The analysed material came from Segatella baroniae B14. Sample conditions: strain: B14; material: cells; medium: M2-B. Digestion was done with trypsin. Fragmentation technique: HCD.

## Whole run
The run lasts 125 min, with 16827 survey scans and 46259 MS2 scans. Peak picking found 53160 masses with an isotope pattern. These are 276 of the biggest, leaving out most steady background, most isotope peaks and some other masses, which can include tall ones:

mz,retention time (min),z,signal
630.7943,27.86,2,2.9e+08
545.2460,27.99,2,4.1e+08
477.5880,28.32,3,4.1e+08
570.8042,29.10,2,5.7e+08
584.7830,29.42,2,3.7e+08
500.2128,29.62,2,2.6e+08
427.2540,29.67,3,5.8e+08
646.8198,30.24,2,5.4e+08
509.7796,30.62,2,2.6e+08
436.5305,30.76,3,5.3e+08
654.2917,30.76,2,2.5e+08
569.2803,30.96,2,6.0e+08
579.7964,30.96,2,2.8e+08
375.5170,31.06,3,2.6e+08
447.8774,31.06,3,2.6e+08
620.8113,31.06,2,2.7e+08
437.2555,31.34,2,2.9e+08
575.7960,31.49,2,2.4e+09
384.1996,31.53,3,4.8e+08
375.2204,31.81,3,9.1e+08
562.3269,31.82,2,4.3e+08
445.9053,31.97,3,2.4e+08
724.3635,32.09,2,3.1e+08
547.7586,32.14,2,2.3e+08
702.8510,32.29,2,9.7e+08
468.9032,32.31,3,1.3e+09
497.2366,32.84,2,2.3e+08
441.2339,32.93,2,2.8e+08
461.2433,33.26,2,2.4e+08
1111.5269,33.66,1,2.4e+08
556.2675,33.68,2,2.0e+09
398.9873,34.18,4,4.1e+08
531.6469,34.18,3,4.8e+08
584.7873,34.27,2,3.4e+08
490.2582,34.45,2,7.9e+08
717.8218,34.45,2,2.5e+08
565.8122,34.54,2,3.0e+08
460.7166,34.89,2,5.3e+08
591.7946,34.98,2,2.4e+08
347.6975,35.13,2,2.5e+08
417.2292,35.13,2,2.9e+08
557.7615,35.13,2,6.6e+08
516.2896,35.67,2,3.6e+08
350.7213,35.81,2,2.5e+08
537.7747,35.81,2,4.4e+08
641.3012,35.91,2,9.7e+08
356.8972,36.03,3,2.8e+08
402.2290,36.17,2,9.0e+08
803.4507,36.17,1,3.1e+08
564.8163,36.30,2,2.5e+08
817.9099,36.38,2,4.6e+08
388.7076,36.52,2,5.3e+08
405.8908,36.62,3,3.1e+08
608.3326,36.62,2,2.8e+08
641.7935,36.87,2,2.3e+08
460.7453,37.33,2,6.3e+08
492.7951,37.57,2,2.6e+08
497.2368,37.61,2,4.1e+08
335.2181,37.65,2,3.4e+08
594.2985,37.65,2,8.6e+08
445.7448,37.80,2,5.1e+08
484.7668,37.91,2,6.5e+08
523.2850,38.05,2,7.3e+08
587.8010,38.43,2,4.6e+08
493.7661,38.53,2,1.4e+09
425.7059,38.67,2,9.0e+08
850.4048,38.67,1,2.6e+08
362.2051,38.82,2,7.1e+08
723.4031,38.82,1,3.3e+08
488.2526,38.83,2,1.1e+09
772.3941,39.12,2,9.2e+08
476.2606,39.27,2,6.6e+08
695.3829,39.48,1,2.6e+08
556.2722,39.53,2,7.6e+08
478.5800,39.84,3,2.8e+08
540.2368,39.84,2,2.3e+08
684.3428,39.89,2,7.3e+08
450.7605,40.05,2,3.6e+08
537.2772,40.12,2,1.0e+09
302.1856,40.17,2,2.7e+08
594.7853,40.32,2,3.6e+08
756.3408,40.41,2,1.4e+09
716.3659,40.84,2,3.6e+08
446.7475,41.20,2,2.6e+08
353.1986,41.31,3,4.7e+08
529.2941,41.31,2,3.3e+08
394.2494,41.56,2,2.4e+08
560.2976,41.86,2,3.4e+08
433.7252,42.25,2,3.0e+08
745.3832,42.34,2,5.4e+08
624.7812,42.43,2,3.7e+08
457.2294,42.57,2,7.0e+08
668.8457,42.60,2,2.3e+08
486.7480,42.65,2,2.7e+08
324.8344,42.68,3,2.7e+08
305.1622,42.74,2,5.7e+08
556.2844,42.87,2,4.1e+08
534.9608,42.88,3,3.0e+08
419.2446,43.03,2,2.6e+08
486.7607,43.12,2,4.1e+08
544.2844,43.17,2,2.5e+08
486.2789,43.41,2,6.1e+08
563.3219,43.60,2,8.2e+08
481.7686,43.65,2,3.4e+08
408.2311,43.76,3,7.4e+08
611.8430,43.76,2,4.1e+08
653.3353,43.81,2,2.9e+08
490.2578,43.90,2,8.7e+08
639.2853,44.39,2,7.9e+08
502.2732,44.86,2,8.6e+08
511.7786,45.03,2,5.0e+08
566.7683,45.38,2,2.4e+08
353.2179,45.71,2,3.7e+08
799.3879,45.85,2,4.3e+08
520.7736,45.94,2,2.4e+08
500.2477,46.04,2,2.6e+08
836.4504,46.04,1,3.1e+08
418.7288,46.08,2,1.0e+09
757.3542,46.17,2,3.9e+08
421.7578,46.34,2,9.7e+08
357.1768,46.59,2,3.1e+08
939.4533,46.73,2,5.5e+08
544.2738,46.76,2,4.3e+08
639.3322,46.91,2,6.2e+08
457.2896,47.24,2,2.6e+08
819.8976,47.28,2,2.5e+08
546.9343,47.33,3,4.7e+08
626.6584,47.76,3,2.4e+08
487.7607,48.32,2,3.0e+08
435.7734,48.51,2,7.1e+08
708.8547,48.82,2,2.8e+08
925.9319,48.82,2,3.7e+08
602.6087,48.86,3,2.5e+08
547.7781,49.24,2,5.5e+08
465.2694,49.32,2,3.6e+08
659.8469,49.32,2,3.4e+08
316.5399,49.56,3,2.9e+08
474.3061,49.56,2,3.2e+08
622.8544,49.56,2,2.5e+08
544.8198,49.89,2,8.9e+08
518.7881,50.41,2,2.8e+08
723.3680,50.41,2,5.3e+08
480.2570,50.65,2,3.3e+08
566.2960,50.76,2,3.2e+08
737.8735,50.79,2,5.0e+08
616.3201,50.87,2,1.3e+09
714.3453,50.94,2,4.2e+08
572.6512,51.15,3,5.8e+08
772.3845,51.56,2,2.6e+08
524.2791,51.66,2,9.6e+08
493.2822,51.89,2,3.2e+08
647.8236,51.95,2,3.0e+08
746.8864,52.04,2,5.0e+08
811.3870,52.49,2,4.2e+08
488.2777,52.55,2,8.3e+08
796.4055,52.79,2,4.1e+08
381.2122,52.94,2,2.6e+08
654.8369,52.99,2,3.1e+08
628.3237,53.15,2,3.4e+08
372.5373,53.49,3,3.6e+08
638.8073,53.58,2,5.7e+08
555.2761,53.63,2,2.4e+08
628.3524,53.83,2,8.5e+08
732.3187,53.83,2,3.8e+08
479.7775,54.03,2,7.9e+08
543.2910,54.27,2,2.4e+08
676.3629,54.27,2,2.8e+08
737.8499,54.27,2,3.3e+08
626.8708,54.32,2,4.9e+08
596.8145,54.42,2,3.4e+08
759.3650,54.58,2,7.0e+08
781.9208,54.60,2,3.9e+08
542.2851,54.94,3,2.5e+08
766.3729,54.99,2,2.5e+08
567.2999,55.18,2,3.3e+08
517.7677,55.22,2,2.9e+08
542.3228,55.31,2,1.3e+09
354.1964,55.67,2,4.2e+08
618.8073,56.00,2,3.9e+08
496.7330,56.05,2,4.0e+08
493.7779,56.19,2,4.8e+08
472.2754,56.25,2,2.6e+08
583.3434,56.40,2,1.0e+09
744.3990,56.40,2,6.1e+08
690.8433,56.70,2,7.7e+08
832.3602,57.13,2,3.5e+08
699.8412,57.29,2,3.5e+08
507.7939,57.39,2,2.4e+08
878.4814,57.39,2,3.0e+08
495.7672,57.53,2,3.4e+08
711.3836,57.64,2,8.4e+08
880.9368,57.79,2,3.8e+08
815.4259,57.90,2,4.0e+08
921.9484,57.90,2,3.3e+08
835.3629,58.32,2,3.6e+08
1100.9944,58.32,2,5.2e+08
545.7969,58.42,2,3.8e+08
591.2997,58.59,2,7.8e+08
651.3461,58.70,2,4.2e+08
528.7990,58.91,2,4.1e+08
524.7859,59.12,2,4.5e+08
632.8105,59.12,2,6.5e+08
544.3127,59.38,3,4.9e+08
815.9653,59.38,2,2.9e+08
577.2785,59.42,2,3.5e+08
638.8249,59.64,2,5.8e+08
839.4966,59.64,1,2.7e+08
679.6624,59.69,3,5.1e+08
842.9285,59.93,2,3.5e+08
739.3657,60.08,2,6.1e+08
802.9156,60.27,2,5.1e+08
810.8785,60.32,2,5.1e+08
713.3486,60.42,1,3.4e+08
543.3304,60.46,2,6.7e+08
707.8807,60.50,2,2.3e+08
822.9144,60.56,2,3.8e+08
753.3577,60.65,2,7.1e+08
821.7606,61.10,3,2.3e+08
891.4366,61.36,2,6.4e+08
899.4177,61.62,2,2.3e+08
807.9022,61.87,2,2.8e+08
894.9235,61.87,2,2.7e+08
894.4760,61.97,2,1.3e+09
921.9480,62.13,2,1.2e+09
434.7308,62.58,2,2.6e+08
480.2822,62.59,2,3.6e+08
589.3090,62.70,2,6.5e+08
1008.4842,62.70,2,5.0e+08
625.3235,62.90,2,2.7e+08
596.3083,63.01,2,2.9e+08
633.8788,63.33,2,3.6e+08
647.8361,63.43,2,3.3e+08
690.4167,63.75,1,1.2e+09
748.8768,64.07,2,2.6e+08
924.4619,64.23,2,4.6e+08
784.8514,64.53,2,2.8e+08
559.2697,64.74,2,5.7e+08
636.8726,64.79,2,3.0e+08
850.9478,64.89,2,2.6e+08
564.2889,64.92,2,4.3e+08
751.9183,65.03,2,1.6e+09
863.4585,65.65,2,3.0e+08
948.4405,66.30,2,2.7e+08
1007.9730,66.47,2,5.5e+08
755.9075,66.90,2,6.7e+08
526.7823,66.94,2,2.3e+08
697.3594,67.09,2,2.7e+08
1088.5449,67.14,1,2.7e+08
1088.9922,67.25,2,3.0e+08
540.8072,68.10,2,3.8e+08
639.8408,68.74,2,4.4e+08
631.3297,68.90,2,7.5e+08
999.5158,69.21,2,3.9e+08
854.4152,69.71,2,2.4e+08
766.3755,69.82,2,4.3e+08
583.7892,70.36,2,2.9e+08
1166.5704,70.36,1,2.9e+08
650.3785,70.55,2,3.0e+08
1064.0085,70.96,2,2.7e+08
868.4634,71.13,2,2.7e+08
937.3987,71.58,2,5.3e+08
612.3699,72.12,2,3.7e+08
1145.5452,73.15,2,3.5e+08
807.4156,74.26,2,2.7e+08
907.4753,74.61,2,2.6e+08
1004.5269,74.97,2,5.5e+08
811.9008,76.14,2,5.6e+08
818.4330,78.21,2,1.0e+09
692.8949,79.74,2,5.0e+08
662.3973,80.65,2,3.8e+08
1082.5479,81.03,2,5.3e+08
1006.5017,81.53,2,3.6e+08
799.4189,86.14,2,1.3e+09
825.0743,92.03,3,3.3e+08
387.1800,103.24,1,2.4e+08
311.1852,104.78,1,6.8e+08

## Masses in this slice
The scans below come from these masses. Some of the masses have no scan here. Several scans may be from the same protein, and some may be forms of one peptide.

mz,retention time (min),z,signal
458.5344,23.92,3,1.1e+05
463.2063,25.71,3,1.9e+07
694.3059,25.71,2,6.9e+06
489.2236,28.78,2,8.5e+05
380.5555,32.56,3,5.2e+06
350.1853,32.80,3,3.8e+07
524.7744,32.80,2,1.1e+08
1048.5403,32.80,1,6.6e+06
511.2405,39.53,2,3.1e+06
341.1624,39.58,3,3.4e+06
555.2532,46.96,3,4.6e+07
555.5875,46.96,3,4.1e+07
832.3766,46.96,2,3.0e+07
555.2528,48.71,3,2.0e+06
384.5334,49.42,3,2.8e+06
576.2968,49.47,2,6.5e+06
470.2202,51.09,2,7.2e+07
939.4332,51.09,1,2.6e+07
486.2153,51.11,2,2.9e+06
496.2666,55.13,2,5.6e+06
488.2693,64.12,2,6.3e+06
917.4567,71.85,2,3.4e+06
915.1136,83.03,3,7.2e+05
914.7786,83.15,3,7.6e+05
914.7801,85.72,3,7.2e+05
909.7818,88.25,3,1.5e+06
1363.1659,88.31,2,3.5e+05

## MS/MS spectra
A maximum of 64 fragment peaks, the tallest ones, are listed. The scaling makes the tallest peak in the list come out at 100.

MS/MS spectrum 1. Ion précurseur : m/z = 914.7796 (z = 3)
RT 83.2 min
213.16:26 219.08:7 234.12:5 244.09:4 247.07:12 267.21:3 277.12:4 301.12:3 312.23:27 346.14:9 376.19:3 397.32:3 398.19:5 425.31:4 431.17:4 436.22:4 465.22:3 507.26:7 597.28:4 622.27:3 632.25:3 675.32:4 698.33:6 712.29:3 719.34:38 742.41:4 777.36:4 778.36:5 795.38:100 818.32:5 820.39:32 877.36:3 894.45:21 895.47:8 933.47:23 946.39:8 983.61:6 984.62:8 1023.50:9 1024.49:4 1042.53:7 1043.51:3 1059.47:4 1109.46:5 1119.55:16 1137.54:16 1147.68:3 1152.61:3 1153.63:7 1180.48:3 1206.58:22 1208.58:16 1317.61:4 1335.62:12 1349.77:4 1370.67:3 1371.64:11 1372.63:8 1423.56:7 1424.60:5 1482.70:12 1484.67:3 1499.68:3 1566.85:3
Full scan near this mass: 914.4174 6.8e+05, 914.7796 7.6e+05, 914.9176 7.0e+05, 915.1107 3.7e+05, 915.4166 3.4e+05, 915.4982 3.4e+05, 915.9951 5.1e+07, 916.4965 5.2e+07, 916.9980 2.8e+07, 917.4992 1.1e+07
Annotation:
- 597.28: y4
- 698.33: y5
- 795.38: y6
- 398.19: y6²⁺
- 894.45: y7
- 1023.50: y8
- 1137.54: y9
- 1208.58: y10
- 1371.64: y11
- 1499.68: y12
- 213.16: b2
- 312.23: b3
- 425.31: b4
- 1370.67: b11
- 777.36: y6-H2O
- 778.36: y6-NH3
- 1119.55: y9-H2O
- 1482.70: y12-NH3
- 397.32: a4
- 244.09: internal NE
- 431.17: internal PWM(+15.99)
- 632.25: internal PWM(+15.99)SN
Leading candidate: IVVLPWM(+15.99)SNWQYANEVPTMQYR via the M+1 peak - uncertain, 55%; else IVVLPW(+15.99)MSNWQYANEVPTMQYR via the M+1 peak - outside chance, 20%; else IVVLPWMSNW(+15.99)QYANEVPTMQYR via the M+1 peak - outside chance, 20%
Source protein: Fructan beta-(2,6)-fructosidase (sacC, D8DUL1, Segatella baroniae)

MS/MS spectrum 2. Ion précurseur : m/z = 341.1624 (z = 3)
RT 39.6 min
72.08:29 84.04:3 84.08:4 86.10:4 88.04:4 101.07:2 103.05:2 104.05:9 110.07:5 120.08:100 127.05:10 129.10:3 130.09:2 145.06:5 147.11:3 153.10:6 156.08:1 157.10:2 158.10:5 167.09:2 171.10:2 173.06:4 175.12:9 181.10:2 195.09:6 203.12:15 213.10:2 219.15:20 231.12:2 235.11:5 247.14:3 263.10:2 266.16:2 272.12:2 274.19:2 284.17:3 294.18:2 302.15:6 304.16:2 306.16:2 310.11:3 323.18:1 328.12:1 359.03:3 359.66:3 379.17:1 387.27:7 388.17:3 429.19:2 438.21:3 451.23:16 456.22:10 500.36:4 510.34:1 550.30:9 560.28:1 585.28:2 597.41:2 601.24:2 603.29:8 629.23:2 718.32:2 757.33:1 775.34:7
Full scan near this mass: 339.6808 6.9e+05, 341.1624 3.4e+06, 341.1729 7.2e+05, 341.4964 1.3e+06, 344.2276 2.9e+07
Annotation:
- 147.11: y1
- 284.17: y2
- 171.10: y3²⁺
- 456.22: y4
- 603.29: y5
- 302.15: y5²⁺
- 718.32: y6
- 359.66: y6²⁺
- 775.34: y7
- 388.17: y7²⁺
- 247.14: b2
- 304.16: b3
- 129.10: y1-H2O
- 130.09: y1-NH3
- 266.16: y2-H2O
- 323.18: y3-H2O
- 438.21: y4-H2O
- 585.28: y5-H2O
- 757.33: y7-H2O
- 379.17: y7-H2O²⁺
- 219.15: a2
- 145.06: internal GD-CO
- 157.10: internal VG
- 167.09: internal GH-CO
- 173.06: internal GD
- 195.09: internal GH
- 235.11: internal DF-CO
- 263.10: internal DF
- 272.12: internal VGD
- 310.11: internal DGH
- 72.08: immonium V
- 84.08: immonium K-NH3
- 88.04: immonium D
- 110.07: immonium H
- 120.08: immonium F
Leading candidate: FVGDFDGHK - secure, 99%
Source protein: Fructan beta-(2,6)-fructosidase (sacC, D8DUL1, Segatella baroniae)

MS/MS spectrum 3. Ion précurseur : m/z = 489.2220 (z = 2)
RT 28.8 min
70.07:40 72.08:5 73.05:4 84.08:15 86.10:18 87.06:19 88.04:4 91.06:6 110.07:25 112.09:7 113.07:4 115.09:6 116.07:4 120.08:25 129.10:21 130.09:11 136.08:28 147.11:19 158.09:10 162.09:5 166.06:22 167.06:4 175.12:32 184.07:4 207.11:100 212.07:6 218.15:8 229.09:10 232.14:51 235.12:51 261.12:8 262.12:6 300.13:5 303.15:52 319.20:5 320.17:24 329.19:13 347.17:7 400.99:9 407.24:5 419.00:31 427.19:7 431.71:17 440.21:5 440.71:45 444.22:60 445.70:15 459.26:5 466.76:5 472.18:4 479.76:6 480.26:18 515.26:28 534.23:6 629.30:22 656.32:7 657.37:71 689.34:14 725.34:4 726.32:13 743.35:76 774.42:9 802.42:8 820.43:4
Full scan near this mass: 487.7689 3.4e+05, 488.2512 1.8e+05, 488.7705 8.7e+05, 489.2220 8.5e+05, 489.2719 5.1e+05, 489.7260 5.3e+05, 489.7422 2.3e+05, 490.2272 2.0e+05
Annotation:
- 175.12: y1
- 232.14: y2
- 347.17: y3
- 444.22: y4
- 515.26: y5
- 629.30: y6
- 743.35: y7
- 445.70: y8²⁺
- 534.23: b5
- 158.09: y1-NH3
- 427.19: y4-NH3
- 725.34: y7-H2O
- 726.32: y7-NH3
- 207.11: a2
- 229.09: internal NN
- 262.12: internal FN
- 300.13: internal NNA
- 70.07: immonium P
- 87.06: immonium N
- 88.04: immonium D
- 112.09: immonium R-NH3
- 120.08: immonium F
Leading candidate: SFNNAPDGR - secure, 99%
Source protein: Fructan beta-(2,6)-fructosidase (sacC, D8DUL1, Segatella baroniae)

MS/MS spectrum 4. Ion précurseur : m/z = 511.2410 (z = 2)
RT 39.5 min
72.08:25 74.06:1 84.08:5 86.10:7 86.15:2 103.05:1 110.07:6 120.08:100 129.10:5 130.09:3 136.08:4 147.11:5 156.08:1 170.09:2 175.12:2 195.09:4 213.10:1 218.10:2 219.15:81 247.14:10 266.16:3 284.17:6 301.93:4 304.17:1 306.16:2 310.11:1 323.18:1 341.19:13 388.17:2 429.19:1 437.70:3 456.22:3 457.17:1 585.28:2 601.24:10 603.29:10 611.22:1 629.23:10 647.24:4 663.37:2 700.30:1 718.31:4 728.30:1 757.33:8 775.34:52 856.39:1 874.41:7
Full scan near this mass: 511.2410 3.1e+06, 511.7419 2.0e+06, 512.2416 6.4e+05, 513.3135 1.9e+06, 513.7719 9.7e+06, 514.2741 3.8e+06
The same neutral mass as scan 2, in a different charge state and at about the same time. Recurring here: scan 2's b3, y1, y2, y4, y5, y6, y7 and y7²⁺.
Annotation:
- 147.11: y1
- 284.17: y2
- 341.19: y3
- 456.22: y4
- 603.29: y5
- 718.31: y6
- 775.34: y7
- 388.17: y7²⁺
- 874.41: y8
- 437.70: y8²⁺
- 247.14: b2
- 304.17: b3
- 129.10: y1-H2O
- 130.09: y1-NH3
- 266.16: y2-H2O
- 323.18: y3-H2O
- 585.28: y5-H2O
- 700.30: y6-H2O
- 757.33: y7-H2O
- 856.39: y8-H2O
- 219.15: a2
- 195.09: internal GH
- 310.11: internal DGH
- 72.08: immonium V
- 84.08: immonium K-NH3
- 110.07: immonium H
- 120.08: immonium F
Leading candidate: FVGDFDGHK - secure, 99%
Source protein: Fructan beta-(2,6)-fructosidase (sacC, D8DUL1, Segatella baroniae)

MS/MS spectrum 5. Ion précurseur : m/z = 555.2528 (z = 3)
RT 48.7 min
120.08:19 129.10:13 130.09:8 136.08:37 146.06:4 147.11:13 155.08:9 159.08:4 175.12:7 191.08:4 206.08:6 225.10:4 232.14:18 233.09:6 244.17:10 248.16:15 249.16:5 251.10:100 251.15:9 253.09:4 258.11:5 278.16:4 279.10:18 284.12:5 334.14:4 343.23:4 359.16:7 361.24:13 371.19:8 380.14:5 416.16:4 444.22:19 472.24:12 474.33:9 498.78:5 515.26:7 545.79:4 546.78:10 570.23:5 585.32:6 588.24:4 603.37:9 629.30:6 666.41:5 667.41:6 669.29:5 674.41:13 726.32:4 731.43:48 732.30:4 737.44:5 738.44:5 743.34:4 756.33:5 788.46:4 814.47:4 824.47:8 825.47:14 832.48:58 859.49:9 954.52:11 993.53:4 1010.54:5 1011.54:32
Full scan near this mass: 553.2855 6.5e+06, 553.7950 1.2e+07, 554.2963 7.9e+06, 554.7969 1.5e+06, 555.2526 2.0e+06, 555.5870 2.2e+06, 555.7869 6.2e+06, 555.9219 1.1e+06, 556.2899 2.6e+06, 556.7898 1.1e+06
Against scan 3, this peptide measures about 686.31 Da heavier. Recurring here: that scan's y1, y2, y4, y5, y6 and y7.
Annotation:
- 175.12: y1
- 232.14: y2
- 444.22: y4
- 515.26: y5
- 629.30: y6
- 743.34: y7
- 253.09: b2
- 416.16: b3
- 588.24: b5
- 726.32: y7-NH3
- 570.23: b5-H2O
- 669.29: b6-H2O
- 756.33: b7-H2O
- 225.10: a2
- 284.12: internal APD
- 120.08: immonium F
- 136.08: immonium Y
Leading candidate: DHYATVSFNNAPDGR - secure, 99%
Source protein: Fructan beta-(2,6)-fructosidase (sacC, D8DUL1, Segatella baroniae)
Further peaks fit a co-eluting peptide: DYTGAEIITK [z=2] - y1 147.11, y2 248.16, b2 279.10, y3 361.24, b3 380.14, y4 474.33, y5 603.37, y6 674.41, y7 731.43, y8 832.48

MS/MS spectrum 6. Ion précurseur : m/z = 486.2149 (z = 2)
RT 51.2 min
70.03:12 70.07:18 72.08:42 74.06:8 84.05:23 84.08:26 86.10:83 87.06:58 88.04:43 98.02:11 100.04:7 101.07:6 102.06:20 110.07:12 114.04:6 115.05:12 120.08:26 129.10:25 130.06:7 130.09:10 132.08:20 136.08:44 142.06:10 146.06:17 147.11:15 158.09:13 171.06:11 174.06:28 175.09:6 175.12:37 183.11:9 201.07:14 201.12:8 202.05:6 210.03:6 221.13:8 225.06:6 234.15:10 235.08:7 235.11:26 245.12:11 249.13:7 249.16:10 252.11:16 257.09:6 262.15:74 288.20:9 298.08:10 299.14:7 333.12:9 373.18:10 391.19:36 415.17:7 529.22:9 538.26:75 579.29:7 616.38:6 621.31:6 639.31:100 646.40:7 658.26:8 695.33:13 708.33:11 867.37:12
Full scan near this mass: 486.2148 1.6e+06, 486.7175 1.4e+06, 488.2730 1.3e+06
Annotation:
- 175.12: y1
- 262.15: y2
- 391.19: y3
- 538.26: y4
- 639.31: y5
- 333.12: b2
- 158.09: y1-NH3
- 245.12: y2-NH3
- 373.18: y3-H2O
- 621.31: y5-H2O
- 87.06: a1
- 74.06: immonium T
- 84.05: immonium E-H2O
- 102.06: immonium E
- 120.08: immonium F
Leading candidate: NW(+31.99)TFESR - probable, 90%
Source protein: Fructan beta-(2,6)-fructosidase (sacC, D8DUL1, Segatella baroniae)

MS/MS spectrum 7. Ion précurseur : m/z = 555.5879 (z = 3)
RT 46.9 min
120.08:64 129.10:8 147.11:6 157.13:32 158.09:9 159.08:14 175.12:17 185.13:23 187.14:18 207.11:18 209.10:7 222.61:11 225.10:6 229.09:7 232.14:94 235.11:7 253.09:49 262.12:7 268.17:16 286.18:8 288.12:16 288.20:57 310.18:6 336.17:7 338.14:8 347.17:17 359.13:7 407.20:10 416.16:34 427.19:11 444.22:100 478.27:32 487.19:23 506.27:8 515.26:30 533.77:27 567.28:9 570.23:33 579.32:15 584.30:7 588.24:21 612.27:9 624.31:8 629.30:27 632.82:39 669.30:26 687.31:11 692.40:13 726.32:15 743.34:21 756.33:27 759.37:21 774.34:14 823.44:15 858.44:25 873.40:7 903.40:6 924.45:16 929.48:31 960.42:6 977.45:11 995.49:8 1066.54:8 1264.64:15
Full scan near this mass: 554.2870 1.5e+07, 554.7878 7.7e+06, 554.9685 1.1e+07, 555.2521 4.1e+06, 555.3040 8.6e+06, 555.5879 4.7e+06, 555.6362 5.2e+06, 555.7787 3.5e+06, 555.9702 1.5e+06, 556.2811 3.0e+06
Annotation:
- 175.12: y1
- 232.14: y2
- 347.17: y3
- 444.22: y4
- 222.61: y4²⁺
- 515.26: y5
- 629.30: y6
- 743.34: y7
- 977.45: y9
- 253.09: b2
- 416.16: b3
- 487.19: b4
- 588.24: b5
- 687.31: b6
- 774.34: b7
- 158.09: y1-NH3
- 427.19: y4-NH3
- 612.27: y6-NH3
- 726.32: y7-NH3
- 960.42: y9-NH3
- 570.23: b5-H2O
- 669.30: b6-H2O
- 756.33: b7-H2O
- 903.40: b8-H2O
- 225.10: a2
- 207.11: internal YA-CO
- 229.09: internal NN
- 235.11: internal YA
- 120.08: immonium F
Leading candidate: DHYATVSFNNAPDGR via the M+1 peak - secure, 99%
Source protein: Fructan beta-(2,6)-fructosidase (sacC, D8DUL1, Segatella baroniae)

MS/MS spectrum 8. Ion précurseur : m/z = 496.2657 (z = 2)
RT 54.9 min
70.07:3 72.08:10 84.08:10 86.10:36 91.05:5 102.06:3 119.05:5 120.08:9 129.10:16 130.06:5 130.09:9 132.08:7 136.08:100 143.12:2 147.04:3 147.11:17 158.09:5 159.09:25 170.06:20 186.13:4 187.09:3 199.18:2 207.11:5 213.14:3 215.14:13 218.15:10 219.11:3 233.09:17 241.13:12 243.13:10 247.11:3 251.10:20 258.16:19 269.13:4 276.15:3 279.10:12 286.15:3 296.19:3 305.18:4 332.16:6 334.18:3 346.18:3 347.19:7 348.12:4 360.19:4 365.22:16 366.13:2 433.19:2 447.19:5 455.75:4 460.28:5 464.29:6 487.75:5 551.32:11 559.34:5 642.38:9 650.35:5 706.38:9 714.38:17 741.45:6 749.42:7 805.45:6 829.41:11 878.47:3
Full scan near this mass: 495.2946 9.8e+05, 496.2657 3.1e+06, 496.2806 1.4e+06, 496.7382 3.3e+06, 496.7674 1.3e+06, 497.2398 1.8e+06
Annotation:
- 147.11: y1
- 276.15: y2
- 347.19: y3
- 460.28: y4
- 559.34: y5
- 706.38: y6
- 805.45: y7
- 286.15: b2
- 433.19: b3
- 129.10: y1-H2O
- 130.09: y1-NH3
- 642.38: y6-CH4SO
- 741.45: y7-CH4SO
- 258.16: a2
- 487.75: prec-NH3²⁺
- 346.18: internal VM(+15.99)V
- 360.19: internal M(+15.99)VL
- 72.08: immonium V
- 84.08: immonium K-NH3
- 86.10: immonium L/I
- 102.06: immonium E
- 159.09: immonium W
Leading candidate: WVM(+15.99)VLAEK - secure, 99%
Source protein: Fructan beta-(2,6)-fructosidase (sacC, D8DUL1, Segatella baroniae)
Further peaks fit a co-eluting peptide: YDYSVFAK [z=2] - y2 218.15, b2 279.10, y3 365.22, y4 464.29, y5 551.32, y6 714.38, y7 829.41

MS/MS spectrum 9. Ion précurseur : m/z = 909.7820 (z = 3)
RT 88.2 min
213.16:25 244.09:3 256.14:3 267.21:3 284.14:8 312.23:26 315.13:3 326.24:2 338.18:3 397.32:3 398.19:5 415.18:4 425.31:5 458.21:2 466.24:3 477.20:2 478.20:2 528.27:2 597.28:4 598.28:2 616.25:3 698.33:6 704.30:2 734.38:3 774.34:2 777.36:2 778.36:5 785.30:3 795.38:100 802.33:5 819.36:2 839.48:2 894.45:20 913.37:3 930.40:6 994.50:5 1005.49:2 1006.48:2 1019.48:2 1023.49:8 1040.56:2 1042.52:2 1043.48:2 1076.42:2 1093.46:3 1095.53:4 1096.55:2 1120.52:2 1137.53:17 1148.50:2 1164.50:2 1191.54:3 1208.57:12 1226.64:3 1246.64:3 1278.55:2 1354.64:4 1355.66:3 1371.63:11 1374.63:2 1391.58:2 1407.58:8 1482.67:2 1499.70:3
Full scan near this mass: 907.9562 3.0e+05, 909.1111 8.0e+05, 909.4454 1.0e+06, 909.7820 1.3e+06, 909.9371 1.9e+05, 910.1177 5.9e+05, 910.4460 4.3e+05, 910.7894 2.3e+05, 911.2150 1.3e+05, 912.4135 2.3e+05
Annotation:
- 338.18: y2
- 466.24: y3
- 597.28: y4
- 698.33: y5
- 795.38: y6
- 398.19: y6²⁺
- 894.45: y7
- 1023.49: y8
- 1137.53: y9
- 1208.57: y10
- 1371.63: y11
- 1499.70: y12
- 213.16: b2
- 312.23: b3
- 425.31: b4
- 839.48: b7
- 1040.56: b9
- 1226.64: b10
- 778.36: y6-NH3
- 1005.49: y8-H2O
- 1120.52: y9-NH3
- 1191.54: y10-NH3
- 1482.67: y12-NH3
- 397.32: a4
- 244.09: internal NE
- 256.14: internal PW-CO
- 284.14: internal PW
- 315.13: internal ANE
- 415.18: internal PWM
- 458.21: internal PTMQ
- 528.27: internal LPWM
- 616.25: internal PWMSN
- 802.33: internal PWMSNW
Leading candidate: IVVLPWMSNWQYANEVPTMQYR via the M+2 peak - secure, 99%
Source protein: Fructan beta-(2,6)-fructosidase (sacC, D8DUL1, Segatella baroniae)

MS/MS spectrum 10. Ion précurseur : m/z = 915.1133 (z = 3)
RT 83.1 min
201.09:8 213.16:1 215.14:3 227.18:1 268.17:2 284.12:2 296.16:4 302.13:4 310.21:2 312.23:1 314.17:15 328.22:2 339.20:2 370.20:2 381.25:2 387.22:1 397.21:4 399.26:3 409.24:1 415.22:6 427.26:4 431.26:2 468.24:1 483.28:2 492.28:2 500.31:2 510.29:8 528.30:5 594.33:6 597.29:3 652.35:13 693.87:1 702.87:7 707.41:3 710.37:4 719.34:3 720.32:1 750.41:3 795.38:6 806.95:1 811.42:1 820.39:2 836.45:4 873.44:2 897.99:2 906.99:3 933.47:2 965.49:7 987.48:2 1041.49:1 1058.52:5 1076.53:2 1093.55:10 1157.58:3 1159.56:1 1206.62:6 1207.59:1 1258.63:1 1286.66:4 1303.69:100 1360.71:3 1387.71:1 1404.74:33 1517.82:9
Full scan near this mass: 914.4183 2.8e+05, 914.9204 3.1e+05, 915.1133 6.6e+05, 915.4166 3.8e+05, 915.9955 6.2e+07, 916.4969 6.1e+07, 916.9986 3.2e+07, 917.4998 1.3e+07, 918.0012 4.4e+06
Annotation:
- 597.29: y4
- 795.38: y6
- 213.16: b2
- 312.23: b3
Leading candidate: IVVLPW(+15.99)MSNWQYANEVPTMQYR via the M+2 peak - outside chance, 15%; else IVVLPWM(+15.99)SNWQYANEVPTMQYR via the M+2 peak - outside chance, 10%
Source protein: Fructan beta-(2,6)-fructosidase (sacC, D8DUL1, Segatella baroniae), if the peptide is right

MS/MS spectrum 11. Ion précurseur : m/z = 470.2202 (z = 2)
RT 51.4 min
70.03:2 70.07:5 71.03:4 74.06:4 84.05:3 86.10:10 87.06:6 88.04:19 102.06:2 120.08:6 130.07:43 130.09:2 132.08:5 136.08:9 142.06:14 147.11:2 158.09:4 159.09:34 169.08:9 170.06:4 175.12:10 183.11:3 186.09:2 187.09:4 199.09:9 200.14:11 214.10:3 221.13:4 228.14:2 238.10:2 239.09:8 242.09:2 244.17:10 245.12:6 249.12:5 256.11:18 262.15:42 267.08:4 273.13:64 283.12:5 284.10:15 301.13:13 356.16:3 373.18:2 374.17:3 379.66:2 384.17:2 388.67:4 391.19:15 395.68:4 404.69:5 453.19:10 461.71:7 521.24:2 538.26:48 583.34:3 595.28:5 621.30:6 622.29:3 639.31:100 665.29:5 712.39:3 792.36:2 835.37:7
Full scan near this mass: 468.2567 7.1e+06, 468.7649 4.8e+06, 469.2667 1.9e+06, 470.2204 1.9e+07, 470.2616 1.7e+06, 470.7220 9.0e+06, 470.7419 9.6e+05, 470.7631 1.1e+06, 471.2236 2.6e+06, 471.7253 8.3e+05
Against scan 6, the neutral mass is about 31.99 Da lighter. The peaks in common include scan 6's y1, y2, y3, y4 and y5. Moved by the same mass: scan 6's b2 to 301.13.
Annotation:
- 175.12: y1
- 262.15: y2
- 391.19: y3
- 538.26: y4
- 639.31: y5
- 301.13: b2
- 158.09: y1-NH3
- 245.12: y2-NH3
- 373.18: y3-H2O
- 374.17: y3-NH3
- 521.24: y4-NH3
- 621.30: y5-H2O
- 622.29: y5-NH3
- 404.69: y6-NH3²⁺
- 283.12: b2-H2O
- 284.10: b2-NH3
- 384.17: b3-H2O
- 87.06: a1
- 273.13: a2
- 461.71: prec-NH3²⁺
- 221.13: internal TF-CO
- 249.12: internal TF
- 74.06: immonium T
- 84.05: immonium E-H2O
- 102.06: immonium E
- 120.08: immonium F
- 159.09: immonium W
Leading candidate: NWTFESR - secure, 99%
Source protein: Fructan beta-(2,6)-fructosidase (sacC, D8DUL1, Segatella baroniae)

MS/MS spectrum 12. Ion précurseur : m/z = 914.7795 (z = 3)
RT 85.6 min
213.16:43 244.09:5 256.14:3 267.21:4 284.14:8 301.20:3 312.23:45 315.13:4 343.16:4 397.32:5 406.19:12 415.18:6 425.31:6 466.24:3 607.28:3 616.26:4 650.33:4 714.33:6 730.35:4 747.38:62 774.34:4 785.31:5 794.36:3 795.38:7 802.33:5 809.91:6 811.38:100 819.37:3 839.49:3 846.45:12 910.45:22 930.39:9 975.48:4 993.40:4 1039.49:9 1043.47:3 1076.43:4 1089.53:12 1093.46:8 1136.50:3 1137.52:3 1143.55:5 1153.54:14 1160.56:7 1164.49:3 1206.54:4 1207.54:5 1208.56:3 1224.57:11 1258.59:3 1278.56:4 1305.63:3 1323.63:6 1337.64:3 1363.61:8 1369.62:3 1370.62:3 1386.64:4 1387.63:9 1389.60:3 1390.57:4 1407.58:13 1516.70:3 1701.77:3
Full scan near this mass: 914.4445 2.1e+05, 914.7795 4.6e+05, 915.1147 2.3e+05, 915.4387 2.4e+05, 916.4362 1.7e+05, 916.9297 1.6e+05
Annotation:
- 466.24: y3
- 714.33: y5
- 811.38: y6
- 406.19: y6²⁺
- 910.45: y7
- 1039.49: y8
- 1153.54: y9
- 1224.57: y10
- 1387.63: y11
- 1701.77: y13
- 213.16: b2
- 312.23: b3
- 425.31: b4
- 839.49: b7
- 650.33: y5-CH4SO
- 747.38: y6-CH4SO
- 794.36: y6-NH3
- 846.45: y7-CH4SO
- 975.48: y8-CH4SO
- 1089.53: y9-CH4SO
- 1136.50: y9-NH3
- 1207.54: y10-NH3
- 1323.63: y11-CH4SO
- 1369.62: y11-H2O
- 1370.62: y11-NH3
- 1305.63: y21-H2O²⁺
- 397.32: a4
- 244.09: internal NE
- 256.14: internal PW-CO
- 284.14: internal PW
- 343.16: internal NEV
- 415.18: internal PWM
- 802.33: internal PWMSNW
Leading candidate: IVVLPWMSNWQYANEVPTM(+15.99)QYR via the M+1 peak - probable, 95%
Source protein: Fructan beta-(2,6)-fructosidase (sacC, D8DUL1, Segatella baroniae)

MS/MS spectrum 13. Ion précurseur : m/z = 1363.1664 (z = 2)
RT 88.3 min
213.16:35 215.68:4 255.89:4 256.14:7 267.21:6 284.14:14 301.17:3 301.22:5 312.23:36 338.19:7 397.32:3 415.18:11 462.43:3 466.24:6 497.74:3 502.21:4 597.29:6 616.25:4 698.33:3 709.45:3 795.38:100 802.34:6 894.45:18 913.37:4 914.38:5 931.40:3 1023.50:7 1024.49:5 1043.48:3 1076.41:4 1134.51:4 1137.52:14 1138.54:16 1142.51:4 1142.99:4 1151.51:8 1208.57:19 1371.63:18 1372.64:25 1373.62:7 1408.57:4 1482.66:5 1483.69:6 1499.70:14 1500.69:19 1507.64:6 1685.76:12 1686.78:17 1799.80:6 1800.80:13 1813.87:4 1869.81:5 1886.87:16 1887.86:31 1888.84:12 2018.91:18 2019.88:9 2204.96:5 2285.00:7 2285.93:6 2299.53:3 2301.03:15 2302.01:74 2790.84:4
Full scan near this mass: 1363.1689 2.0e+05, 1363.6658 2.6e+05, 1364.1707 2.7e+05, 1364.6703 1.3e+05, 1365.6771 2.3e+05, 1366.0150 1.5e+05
Annotation:
- 338.19: y2
- 466.24: y3
- 597.29: y4
- 698.33: y5
- 795.38: y6
- 894.45: y7
- 1023.50: y8
- 1137.52: y9
- 1208.57: y10
- 1371.63: y11
- 1499.70: y12
- 1685.76: y13
- 1799.80: y14
- 1886.87: y15
- 2301.03: y18
- 213.16: b2
- 312.23: b3
- 1482.66: y12-NH3
- 1869.81: y15-NH3
- 1142.51: y18-NH3²⁺
- 1813.87: b15-H2O
- 256.14: internal PW-CO
- 284.14: internal PW
- 415.18: internal PWM
- 502.21: internal PWMS
- 616.25: internal PWMSN
- 1372.64: y11 isotope
- 1686.78: y13 isotope
- 1800.80: y14 isotope
- 1887.86: y15 isotope
Leading candidate: IVVLPWMSNWQYANEVPTMQYR - secure, 99%
Source protein: Fructan beta-(2,6)-fructosidase (sacC, D8DUL1, Segatella baroniae)

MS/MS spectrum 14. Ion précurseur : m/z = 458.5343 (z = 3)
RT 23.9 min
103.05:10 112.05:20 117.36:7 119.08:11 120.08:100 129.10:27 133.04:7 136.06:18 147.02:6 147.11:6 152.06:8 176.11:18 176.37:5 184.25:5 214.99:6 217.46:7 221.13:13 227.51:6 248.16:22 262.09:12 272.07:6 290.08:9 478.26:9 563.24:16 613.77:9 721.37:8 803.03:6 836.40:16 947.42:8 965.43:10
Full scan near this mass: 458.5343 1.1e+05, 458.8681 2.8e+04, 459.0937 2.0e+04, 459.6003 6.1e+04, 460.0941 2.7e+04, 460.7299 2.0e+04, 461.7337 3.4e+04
Annotation:
- 147.11: y1
- 248.16: y2
- 478.26: y4
- 721.37: y6
- 836.40: y7
- 965.43: y8
- 563.24: y9²⁺
- 613.77: y10²⁺
- 129.10: y1-H2O
- 947.42: y8-H2O
- 221.13: a2
- 262.09: internal TC(+57.02)
- 272.07: internal C(+57.02)E-H2O
- 290.08: internal C(+57.02)E
- 120.08: immonium F
- 133.04: immonium C(cam)
Leading candidate: FTC(+57.02)EDDKTETK - secure, 99%
Source protein: Fructan beta-(2,6)-fructosidase (sacC, D8DUL1, Segatella baroniae)

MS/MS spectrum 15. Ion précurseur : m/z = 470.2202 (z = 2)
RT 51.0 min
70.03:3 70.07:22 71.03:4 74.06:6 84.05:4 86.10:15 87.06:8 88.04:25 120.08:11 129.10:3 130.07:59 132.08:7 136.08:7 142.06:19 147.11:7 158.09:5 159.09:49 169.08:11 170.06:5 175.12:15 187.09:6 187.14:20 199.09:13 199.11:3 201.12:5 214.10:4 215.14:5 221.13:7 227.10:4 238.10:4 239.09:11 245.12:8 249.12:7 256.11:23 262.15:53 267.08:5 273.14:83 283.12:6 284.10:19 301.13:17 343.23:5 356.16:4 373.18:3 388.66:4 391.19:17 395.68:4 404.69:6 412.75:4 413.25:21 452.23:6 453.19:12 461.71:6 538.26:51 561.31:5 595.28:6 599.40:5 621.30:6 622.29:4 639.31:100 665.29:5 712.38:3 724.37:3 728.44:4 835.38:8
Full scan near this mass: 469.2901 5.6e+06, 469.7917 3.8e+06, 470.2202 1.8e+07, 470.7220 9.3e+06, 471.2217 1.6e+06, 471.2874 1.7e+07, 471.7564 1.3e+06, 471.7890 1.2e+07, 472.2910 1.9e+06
The same precursor as scan 11 and at about the same time. Shared peaks include scan 11's b2, y1, y2, y3, y4 and y5.
Annotation:
- 175.12: y1
- 262.15: y2
- 391.19: y3
- 538.26: y4
- 639.31: y5
- 301.13: b2
- 158.09: y1-NH3
- 245.12: y2-NH3
- 373.18: y3-H2O
- 621.30: y5-H2O
- 404.69: y6-NH3²⁺
- 283.12: b2-H2O
- 284.10: b2-NH3
- 87.06: a1
- 273.14: a2
- 461.71: prec-NH3²⁺
- 221.13: internal TF-CO
- 249.12: internal TF
- 74.06: immonium T
- 84.05: immonium E-H2O
- 120.08: immonium F
- 159.09: immonium W
Leading candidate: NWTFESR - secure, 99%
Source protein: Fructan beta-(2,6)-fructosidase (sacC, D8DUL1, Segatella baroniae)

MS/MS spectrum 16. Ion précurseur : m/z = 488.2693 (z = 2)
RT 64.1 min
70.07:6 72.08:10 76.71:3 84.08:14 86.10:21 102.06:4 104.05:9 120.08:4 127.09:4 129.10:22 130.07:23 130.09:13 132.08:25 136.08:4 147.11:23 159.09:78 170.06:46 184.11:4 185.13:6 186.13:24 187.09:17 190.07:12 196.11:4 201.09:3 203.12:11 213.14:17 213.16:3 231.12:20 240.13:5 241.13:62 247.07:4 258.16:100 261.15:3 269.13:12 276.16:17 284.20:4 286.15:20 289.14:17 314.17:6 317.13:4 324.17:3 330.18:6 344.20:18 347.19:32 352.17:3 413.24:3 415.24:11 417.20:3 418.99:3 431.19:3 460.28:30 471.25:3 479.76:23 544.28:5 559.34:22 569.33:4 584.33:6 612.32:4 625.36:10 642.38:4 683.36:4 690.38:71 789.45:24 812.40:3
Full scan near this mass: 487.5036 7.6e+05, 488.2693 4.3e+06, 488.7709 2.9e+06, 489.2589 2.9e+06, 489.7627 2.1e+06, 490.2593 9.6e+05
Relative to scan 8, this peptide measures about 15.99 Da lighter. Recurring here: scan 8's b2, y1, y2, y3, y4 and y5. Moved by the same mass: that scan's b3 to 417.20, y6 to 690.38, y7 to 789.45.
Annotation:
- 147.11: y1
- 276.16: y2
- 347.19: y3
- 460.28: y4
- 559.34: y5
- 690.38: y6
- 789.45: y7
- 286.15: b2
- 417.20: b3
- 129.10: y1-H2O
- 130.09: y1-NH3
- 258.16: a2
- 479.76: prec-NH3²⁺
- 185.13: internal LA
- 201.09: internal AE
- 203.12: internal VM-CO
- 213.16: internal VL
- 231.12: internal VM
- 284.20: internal VLA
- 314.17: internal LAE
- 330.18: internal VMV
- 344.20: internal MVL
- 413.24: internal VLAE
- 415.24: internal MVLA
- 72.08: immonium V
- 84.08: immonium K-NH3
- 86.10: immonium L/I
- 102.06: immonium E
- 104.05: immonium M
- 159.09: immonium W
Leading candidate: WVMVLAEK - secure, 99%
Source protein: Fructan beta-(2,6)-fructosidase (sacC, D8DUL1, Segatella baroniae)

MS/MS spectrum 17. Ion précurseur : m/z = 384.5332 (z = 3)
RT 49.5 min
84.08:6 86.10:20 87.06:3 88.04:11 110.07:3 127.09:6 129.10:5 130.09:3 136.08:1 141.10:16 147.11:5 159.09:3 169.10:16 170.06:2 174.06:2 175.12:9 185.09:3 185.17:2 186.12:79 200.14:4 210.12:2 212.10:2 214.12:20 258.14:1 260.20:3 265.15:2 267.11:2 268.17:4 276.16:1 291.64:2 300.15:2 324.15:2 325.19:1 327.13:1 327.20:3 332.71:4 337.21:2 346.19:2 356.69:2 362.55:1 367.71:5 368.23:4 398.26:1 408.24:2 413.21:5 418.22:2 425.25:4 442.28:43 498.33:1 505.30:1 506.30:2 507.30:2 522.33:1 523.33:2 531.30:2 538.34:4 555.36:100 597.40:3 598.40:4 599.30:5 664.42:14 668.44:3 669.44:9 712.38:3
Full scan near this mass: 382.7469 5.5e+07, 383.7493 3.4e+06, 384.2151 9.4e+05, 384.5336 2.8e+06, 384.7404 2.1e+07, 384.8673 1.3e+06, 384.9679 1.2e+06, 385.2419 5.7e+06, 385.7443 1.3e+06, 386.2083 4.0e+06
Annotation:
- 147.11: y1
- 276.16: y2
- 413.21: y3
- 599.30: y4
- 300.15: y4²⁺
- 712.38: y5
- 356.69: y5²⁺
- 346.19: y8³⁺
- 327.13: b3
- 129.10: y1-H2O
- 130.09: y1-NH3
- 258.14: y2-H2O
- 291.64: y4-NH3²⁺
- 88.04: a1
- 185.09: a2
- 84.08: immonium K-NH3
- 86.10: immonium L/I
- 87.06: immonium N
- 110.07: immonium H
- 159.09: immonium W
Leading candidate: DPNIIWHEK - probable, 90%
Source protein: Fructan beta-(2,6)-fructosidase (sacC, D8DUL1, Segatella baroniae)

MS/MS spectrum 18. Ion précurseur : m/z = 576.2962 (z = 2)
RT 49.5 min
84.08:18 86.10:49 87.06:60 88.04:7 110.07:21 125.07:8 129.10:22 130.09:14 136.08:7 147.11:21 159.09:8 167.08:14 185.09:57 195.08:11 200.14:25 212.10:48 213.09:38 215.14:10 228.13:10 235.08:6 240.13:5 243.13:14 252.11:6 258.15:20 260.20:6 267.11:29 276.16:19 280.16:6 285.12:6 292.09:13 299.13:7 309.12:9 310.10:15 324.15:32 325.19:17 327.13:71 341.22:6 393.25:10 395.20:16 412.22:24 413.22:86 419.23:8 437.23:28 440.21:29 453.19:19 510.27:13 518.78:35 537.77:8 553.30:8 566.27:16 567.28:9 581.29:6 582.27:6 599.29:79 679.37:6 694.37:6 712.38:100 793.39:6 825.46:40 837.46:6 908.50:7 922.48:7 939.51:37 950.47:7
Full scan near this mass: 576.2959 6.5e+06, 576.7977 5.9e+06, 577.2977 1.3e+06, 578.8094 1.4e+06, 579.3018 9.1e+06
Same neutral mass as scan 17, in a different charge state and at about the same time. Recurring here: scan 17's b3, y1, y2, y3, y4 and y5.
Annotation:
- 147.11: y1
- 276.16: y2
- 413.22: y3
- 599.29: y4
- 712.38: y5
- 825.46: y6
- 939.51: y7
- 518.78: y8²⁺
- 213.09: b2
- 327.13: b3
- 440.21: b4
- 553.30: b5
- 129.10: y1-H2O
- 130.09: y1-NH3
- 258.15: y2-H2O
- 581.29: y4-H2O
- 582.27: y4-NH3
- 694.37: y5-H2O
- 922.48: y7-NH3
- 510.27: y8-NH3²⁺
- 195.08: b2-H2O
- 309.12: b3-H2O
- 310.10: b3-NH3
- 88.04: a1
- 185.09: a2
- 299.13: a3
- 412.22: a4
- 200.14: internal NI-CO
- 212.10: internal PN
- 228.13: internal NI
- 267.11: internal HE
- 324.15: internal WH
- 325.19: internal PNI
- 341.22: internal NII
- 437.23: internal IWH
- 453.19: internal WHE
- 566.27: internal IWHE
- 84.08: immonium K-NH3
- 86.10: immonium L/I
- 87.06: immonium N
- 110.07: immonium H
- 159.09: immonium W
Leading candidate: DPNIIWHEK - secure, 99%
Source protein: Fructan beta-(2,6)-fructosidase (sacC, D8DUL1, Segatella baroniae)

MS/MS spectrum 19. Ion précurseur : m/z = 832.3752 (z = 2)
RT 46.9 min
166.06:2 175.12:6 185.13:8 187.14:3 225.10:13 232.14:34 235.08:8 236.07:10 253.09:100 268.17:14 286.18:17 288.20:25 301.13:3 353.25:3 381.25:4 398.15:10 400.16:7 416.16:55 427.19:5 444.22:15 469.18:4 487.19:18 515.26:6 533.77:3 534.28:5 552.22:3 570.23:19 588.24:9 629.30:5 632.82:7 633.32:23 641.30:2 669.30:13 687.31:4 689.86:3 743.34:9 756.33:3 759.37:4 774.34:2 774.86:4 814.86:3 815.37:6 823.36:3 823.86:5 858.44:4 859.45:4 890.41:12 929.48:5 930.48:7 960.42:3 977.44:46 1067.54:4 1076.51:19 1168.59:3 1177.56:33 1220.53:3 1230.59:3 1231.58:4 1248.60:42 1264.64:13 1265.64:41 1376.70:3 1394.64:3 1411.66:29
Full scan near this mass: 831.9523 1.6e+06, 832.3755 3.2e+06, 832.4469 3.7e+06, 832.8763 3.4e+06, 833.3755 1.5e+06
Same neutral mass as scan 5, in a different charge state, but 2 min earlier. Shared peaks include scan 5's b3, b5, y1, y2, y4, y5, y6 and y7.
Annotation:
- 175.12: y1
- 232.14: y2
- 444.22: y4
- 515.26: y5
- 629.30: y6
- 743.34: y7
- 890.41: y8
- 977.44: y9
- 1076.51: y10
- 1177.56: y11
- 1248.60: y12
- 1411.66: y13
- 774.86: y14²⁺
- 253.09: b2
- 416.16: b3
- 487.19: b4
- 588.24: b5
- 687.31: b6
- 774.34: b7
- 1220.53: b11
- 427.19: y4-NH3
- 960.42: y9-NH3
- 1230.59: y12-H2O
- 1231.58: y12-NH3
- 1394.64: y13-NH3
- 235.08: b2-H2O
- 398.15: b3-H2O
- 469.18: b4-H2O
- 570.23: b5-H2O
- 669.30: b6-H2O
- 756.33: b7-H2O
- 225.10: a2
- 823.86: prec-NH3²⁺
- 301.13: internal HY
Leading candidate: DHYATVSFNNAPDGR - secure, 99%
Source protein: Fructan beta-(2,6)-fructosidase (sacC, D8DUL1, Segatella baroniae)
Further peaks fit a co-eluting peptide: IATIPTHAVNQNDIR [z=2] - b2 185.13, b3 286.18, y2 288.20, y6 759.37, y7 858.44, y8 929.48, y11 1264.64

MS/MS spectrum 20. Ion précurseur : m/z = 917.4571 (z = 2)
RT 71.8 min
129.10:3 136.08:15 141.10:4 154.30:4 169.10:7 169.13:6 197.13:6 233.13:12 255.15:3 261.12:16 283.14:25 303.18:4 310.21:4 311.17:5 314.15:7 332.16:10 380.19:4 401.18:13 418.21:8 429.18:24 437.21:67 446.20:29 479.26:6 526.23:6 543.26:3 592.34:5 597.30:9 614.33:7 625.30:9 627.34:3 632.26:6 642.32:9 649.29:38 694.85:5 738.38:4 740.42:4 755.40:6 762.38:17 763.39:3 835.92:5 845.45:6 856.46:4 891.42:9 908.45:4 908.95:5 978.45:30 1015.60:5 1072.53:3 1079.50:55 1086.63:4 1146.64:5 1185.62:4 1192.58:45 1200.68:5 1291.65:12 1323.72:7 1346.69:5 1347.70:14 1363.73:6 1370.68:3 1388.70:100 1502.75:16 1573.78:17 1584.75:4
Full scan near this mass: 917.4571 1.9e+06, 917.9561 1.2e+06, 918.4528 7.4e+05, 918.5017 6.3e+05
Annotation:
- 437.21: y3
- 649.29: y5
- 762.38: y6
- 891.42: y7
- 978.45: y8
- 1079.50: y9
- 1192.58: y10
- 1291.65: y11
- 1388.70: y12
- 694.85: y12²⁺
- 1502.75: y13
- 1573.78: y14
- 835.92: y15²⁺
- 261.12: b2
- 332.16: b3
- 446.20: b4
- 543.26: b5
- 642.32: b6
- 755.40: b7
- 856.46: b8
- 1072.53: b10
- 1185.62: b11
- 632.26: y5-NH3
- 1370.68: y12-H2O
- 314.15: b3-H2O
- 429.18: b4-NH3
- 526.23: b5-NH3
- 625.30: b6-NH3
- 738.38: b7-NH3
- 233.13: a2
- 418.21: a4
- 614.33: a6
- 908.45: prec-H2O²⁺
- 908.95: prec-NH3²⁺
- 141.10: internal PA-CO
- 169.10: internal PA
- 169.13: internal PV-CO
- 197.13: internal PV
- 283.14: internal PAN
- 310.21: internal PVL
- 311.17: internal NPV
- 380.19: internal PANP
- 479.26: internal PANPV
- 592.34: internal PANPVL
- 627.34: internal PVLTSE
- 136.08: immonium Y
Leading candidate: YPANPVLTSEIPDFRD - secure, 99%
Source protein: Fructan beta-(2,6)-fructosidase (sacC, D8DUL1, Segatella baroniae)

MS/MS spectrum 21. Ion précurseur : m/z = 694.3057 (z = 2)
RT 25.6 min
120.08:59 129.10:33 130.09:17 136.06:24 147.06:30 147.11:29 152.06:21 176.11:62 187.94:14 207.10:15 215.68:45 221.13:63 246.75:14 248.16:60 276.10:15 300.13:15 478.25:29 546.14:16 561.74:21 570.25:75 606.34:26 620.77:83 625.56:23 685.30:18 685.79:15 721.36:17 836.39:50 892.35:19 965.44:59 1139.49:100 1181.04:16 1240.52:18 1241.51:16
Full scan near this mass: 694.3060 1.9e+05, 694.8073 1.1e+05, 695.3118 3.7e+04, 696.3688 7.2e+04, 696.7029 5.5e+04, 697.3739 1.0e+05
Against scan 14, this peptide measures about 14.02 Da heavier. Recurring here: scan 14's y1, y2, y4, y6, y7 and y8. Moved by the same mass, divided by the ion's charge: scan 14's y9²⁺ to 570.25, y10²⁺ to 620.77.
Annotation:
- 147.11: y1
- 248.16: y2
- 478.25: y4
- 606.34: y5
- 721.36: y6
- 836.39: y7
- 965.44: y8
- 1139.49: y9
- 570.25: y9²⁺
- 1240.52: y10
- 620.77: y10²⁺
- 1241.51: b10
- 129.10: y1-H2O
- 130.09: y1-NH3
- 561.74: y9-NH3²⁺
- 892.35: b7-H2O
- 221.13: a2
- 685.30: prec-H2O²⁺
- 685.79: prec-NH3²⁺
- 276.10: internal TC(+71.04)
- 120.08: immonium F
Leading candidate: FTC(+71.04)EDDKTETK - probable, 90%
Source protein: Fructan beta-(2,6)-fructosidase (sacC, D8DUL1, Segatella baroniae)

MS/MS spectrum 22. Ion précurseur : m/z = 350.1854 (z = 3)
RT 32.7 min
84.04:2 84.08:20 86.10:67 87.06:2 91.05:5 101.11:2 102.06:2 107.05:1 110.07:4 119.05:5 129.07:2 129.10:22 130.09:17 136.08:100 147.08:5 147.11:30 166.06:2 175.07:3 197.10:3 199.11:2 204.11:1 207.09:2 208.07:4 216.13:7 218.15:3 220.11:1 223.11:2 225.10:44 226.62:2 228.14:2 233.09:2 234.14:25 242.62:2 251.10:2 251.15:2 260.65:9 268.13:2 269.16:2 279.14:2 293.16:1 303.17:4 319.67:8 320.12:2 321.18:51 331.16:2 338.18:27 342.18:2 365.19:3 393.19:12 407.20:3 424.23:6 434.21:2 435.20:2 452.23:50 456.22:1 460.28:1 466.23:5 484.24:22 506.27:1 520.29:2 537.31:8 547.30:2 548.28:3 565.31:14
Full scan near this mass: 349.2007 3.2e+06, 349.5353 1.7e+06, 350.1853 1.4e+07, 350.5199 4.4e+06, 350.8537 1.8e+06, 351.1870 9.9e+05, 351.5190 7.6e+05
Annotation:
- 147.11: y1
- 234.14: y2
- 321.18: y3
- 484.24: y4
- 242.62: y4²⁺
- 225.10: b2
- 338.18: b3
- 452.23: b4
- 226.62: b4²⁺
- 565.31: b5
- 129.10: y1-H2O
- 130.09: y1-NH3
- 216.13: y2-H2O
- 303.17: y3-H2O
- 466.23: y4-H2O
- 207.09: b2-H2O
- 434.21: b4-H2O
- 435.20: b4-NH3
- 547.30: b5-H2O
- 548.28: b5-NH3
- 197.10: a2
- 424.23: a4
- 537.31: a5
- 147.08: internal SS-CO
- 175.07: internal SS
- 223.11: internal YS-CO
- 228.14: internal IN
- 233.09: internal YS-H2O
- 251.10: internal YS
- 251.15: internal HI
- 365.19: internal HIN
- 84.08: immonium K-NH3
- 86.10: immonium L/I
- 87.06: immonium N
- 101.11: immonium K
- 110.07: immonium H
- 136.08: immonium Y
Leading candidate: SHINIYSSK - secure, 99%
Source protein: Fructan beta-(2,6)-fructosidase (sacC, D8DUL1, Segatella baroniae)

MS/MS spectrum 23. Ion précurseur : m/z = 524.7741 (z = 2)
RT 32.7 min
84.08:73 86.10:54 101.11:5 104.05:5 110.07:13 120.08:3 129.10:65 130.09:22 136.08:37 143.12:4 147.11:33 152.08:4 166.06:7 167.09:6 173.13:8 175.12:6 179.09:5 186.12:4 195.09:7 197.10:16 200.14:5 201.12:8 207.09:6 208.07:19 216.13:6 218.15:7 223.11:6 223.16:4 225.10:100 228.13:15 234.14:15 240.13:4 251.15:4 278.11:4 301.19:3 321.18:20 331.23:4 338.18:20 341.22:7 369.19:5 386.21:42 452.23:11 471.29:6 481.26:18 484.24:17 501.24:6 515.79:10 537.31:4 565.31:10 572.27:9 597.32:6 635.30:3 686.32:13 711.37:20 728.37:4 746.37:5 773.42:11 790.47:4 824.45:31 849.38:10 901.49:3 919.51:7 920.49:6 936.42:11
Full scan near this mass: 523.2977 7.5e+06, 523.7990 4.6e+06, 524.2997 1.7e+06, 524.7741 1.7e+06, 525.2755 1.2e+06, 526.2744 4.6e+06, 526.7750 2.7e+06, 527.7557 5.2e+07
The same neutral mass as scan 22, at another charge and at about the same time. Recurring here: scan 22's b2, b3, b4, b5, y1, y2, y3 and y4.
Annotation:
- 147.11: y1
- 234.14: y2
- 321.18: y3
- 484.24: y4
- 597.32: y5
- 711.37: y6
- 824.45: y7
- 481.26: y8²⁺
- 225.10: b2
- 338.18: b3
- 452.23: b4
- 565.31: b5
- 728.37: b6
- 129.10: y1-H2O
- 130.09: y1-NH3
- 216.13: y2-H2O
- 207.09: b2-H2O
- 197.10: a2
- 537.31: a5
- 200.14: internal IN-CO
- 223.16: internal HI-CO
- 228.13: internal IN
- 251.15: internal HI
- 341.22: internal INI
- 84.08: immonium K-NH3
- 86.10: immonium L/I
- 101.11: immonium K
- 110.07: immonium H
- 136.08: immonium Y
Leading candidate: SHINIYSSK - secure, 99%
Source protein: Fructan beta-(2,6)-fructosidase (sacC, D8DUL1, Segatella baroniae)
Further peaks fit a co-eluting peptide: ISYNADPNR [z=2] - y1 175.12, b2 201.12, y3 386.21, y4 501.24, y6 686.32, y7 849.38, y8 936.42

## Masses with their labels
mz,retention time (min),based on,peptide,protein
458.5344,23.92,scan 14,FTC(+57.02)EDDKTETK,sacC
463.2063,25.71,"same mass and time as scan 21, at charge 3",FTC(+71.04)EDDKTETK,sacC
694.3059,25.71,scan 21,FTC(+71.04)EDDKTETK,sacC
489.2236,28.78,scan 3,SFNNAPDGR,sacC
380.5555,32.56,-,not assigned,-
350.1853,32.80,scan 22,SHINIYSSK,sacC
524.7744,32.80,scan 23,SHINIYSSK,sacC
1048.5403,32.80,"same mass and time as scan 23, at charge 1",SHINIYSSK,sacC
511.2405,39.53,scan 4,FVGDFDGHK,sacC
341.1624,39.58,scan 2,FVGDFDGHK,sacC
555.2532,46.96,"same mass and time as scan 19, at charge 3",DHYATVSFNNAPDGR,sacC
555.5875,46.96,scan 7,DHYATVSFNNAPDGR via the M+1 peak,sacC
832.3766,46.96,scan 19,DHYATVSFNNAPDGR,sacC
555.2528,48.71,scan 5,DHYATVSFNNAPDGR,sacC
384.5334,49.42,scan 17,DPNIIWHEK,sacC
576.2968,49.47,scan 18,DPNIIWHEK,sacC
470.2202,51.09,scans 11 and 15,NWTFESR,sacC
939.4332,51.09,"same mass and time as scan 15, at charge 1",NWTFESR,sacC
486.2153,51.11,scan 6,NW(+31.99)TFESR,sacC
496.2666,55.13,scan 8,WVM(+15.99)VLAEK,sacC
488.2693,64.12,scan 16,WVMVLAEK,sacC
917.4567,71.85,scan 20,YPANPVLTSEIPDFRD,sacC
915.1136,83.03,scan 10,IVVLPW(+15.99)MSNWQYANEVPTMQYR via the M+2 peak (only a guess),"sacC, if the peptide is right"
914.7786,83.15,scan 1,IVVLPWM(+15.99)SNWQYANEVPTMQYR via the M+1 peak (site uncertain),sacC
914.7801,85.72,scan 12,IVVLPWMSNWQYANEVPTM(+15.99)QYR via the M+1 peak,sacC
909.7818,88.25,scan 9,IVVLPWMSNWQYANEVPTMQYR via the M+2 peak,sacC
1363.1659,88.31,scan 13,IVVLPWMSNWQYANEVPTMQYR,sacC

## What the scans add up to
- Scans 1, 2, 3, 4, 5, 6, 7, 8, 9, 11, 12, 13, 14, 15, 16, 17, 18, 19, 20, 21, 22 and 23: 10 peptides of Fructan beta-(2,6)-fructosidase (sacC, D8DUL1, Segatella baroniae). These scans cover residues 265-288, 292-308, 312-318, 362-381 and 388-424 of its 578 residues. Scan 10 may belong here too.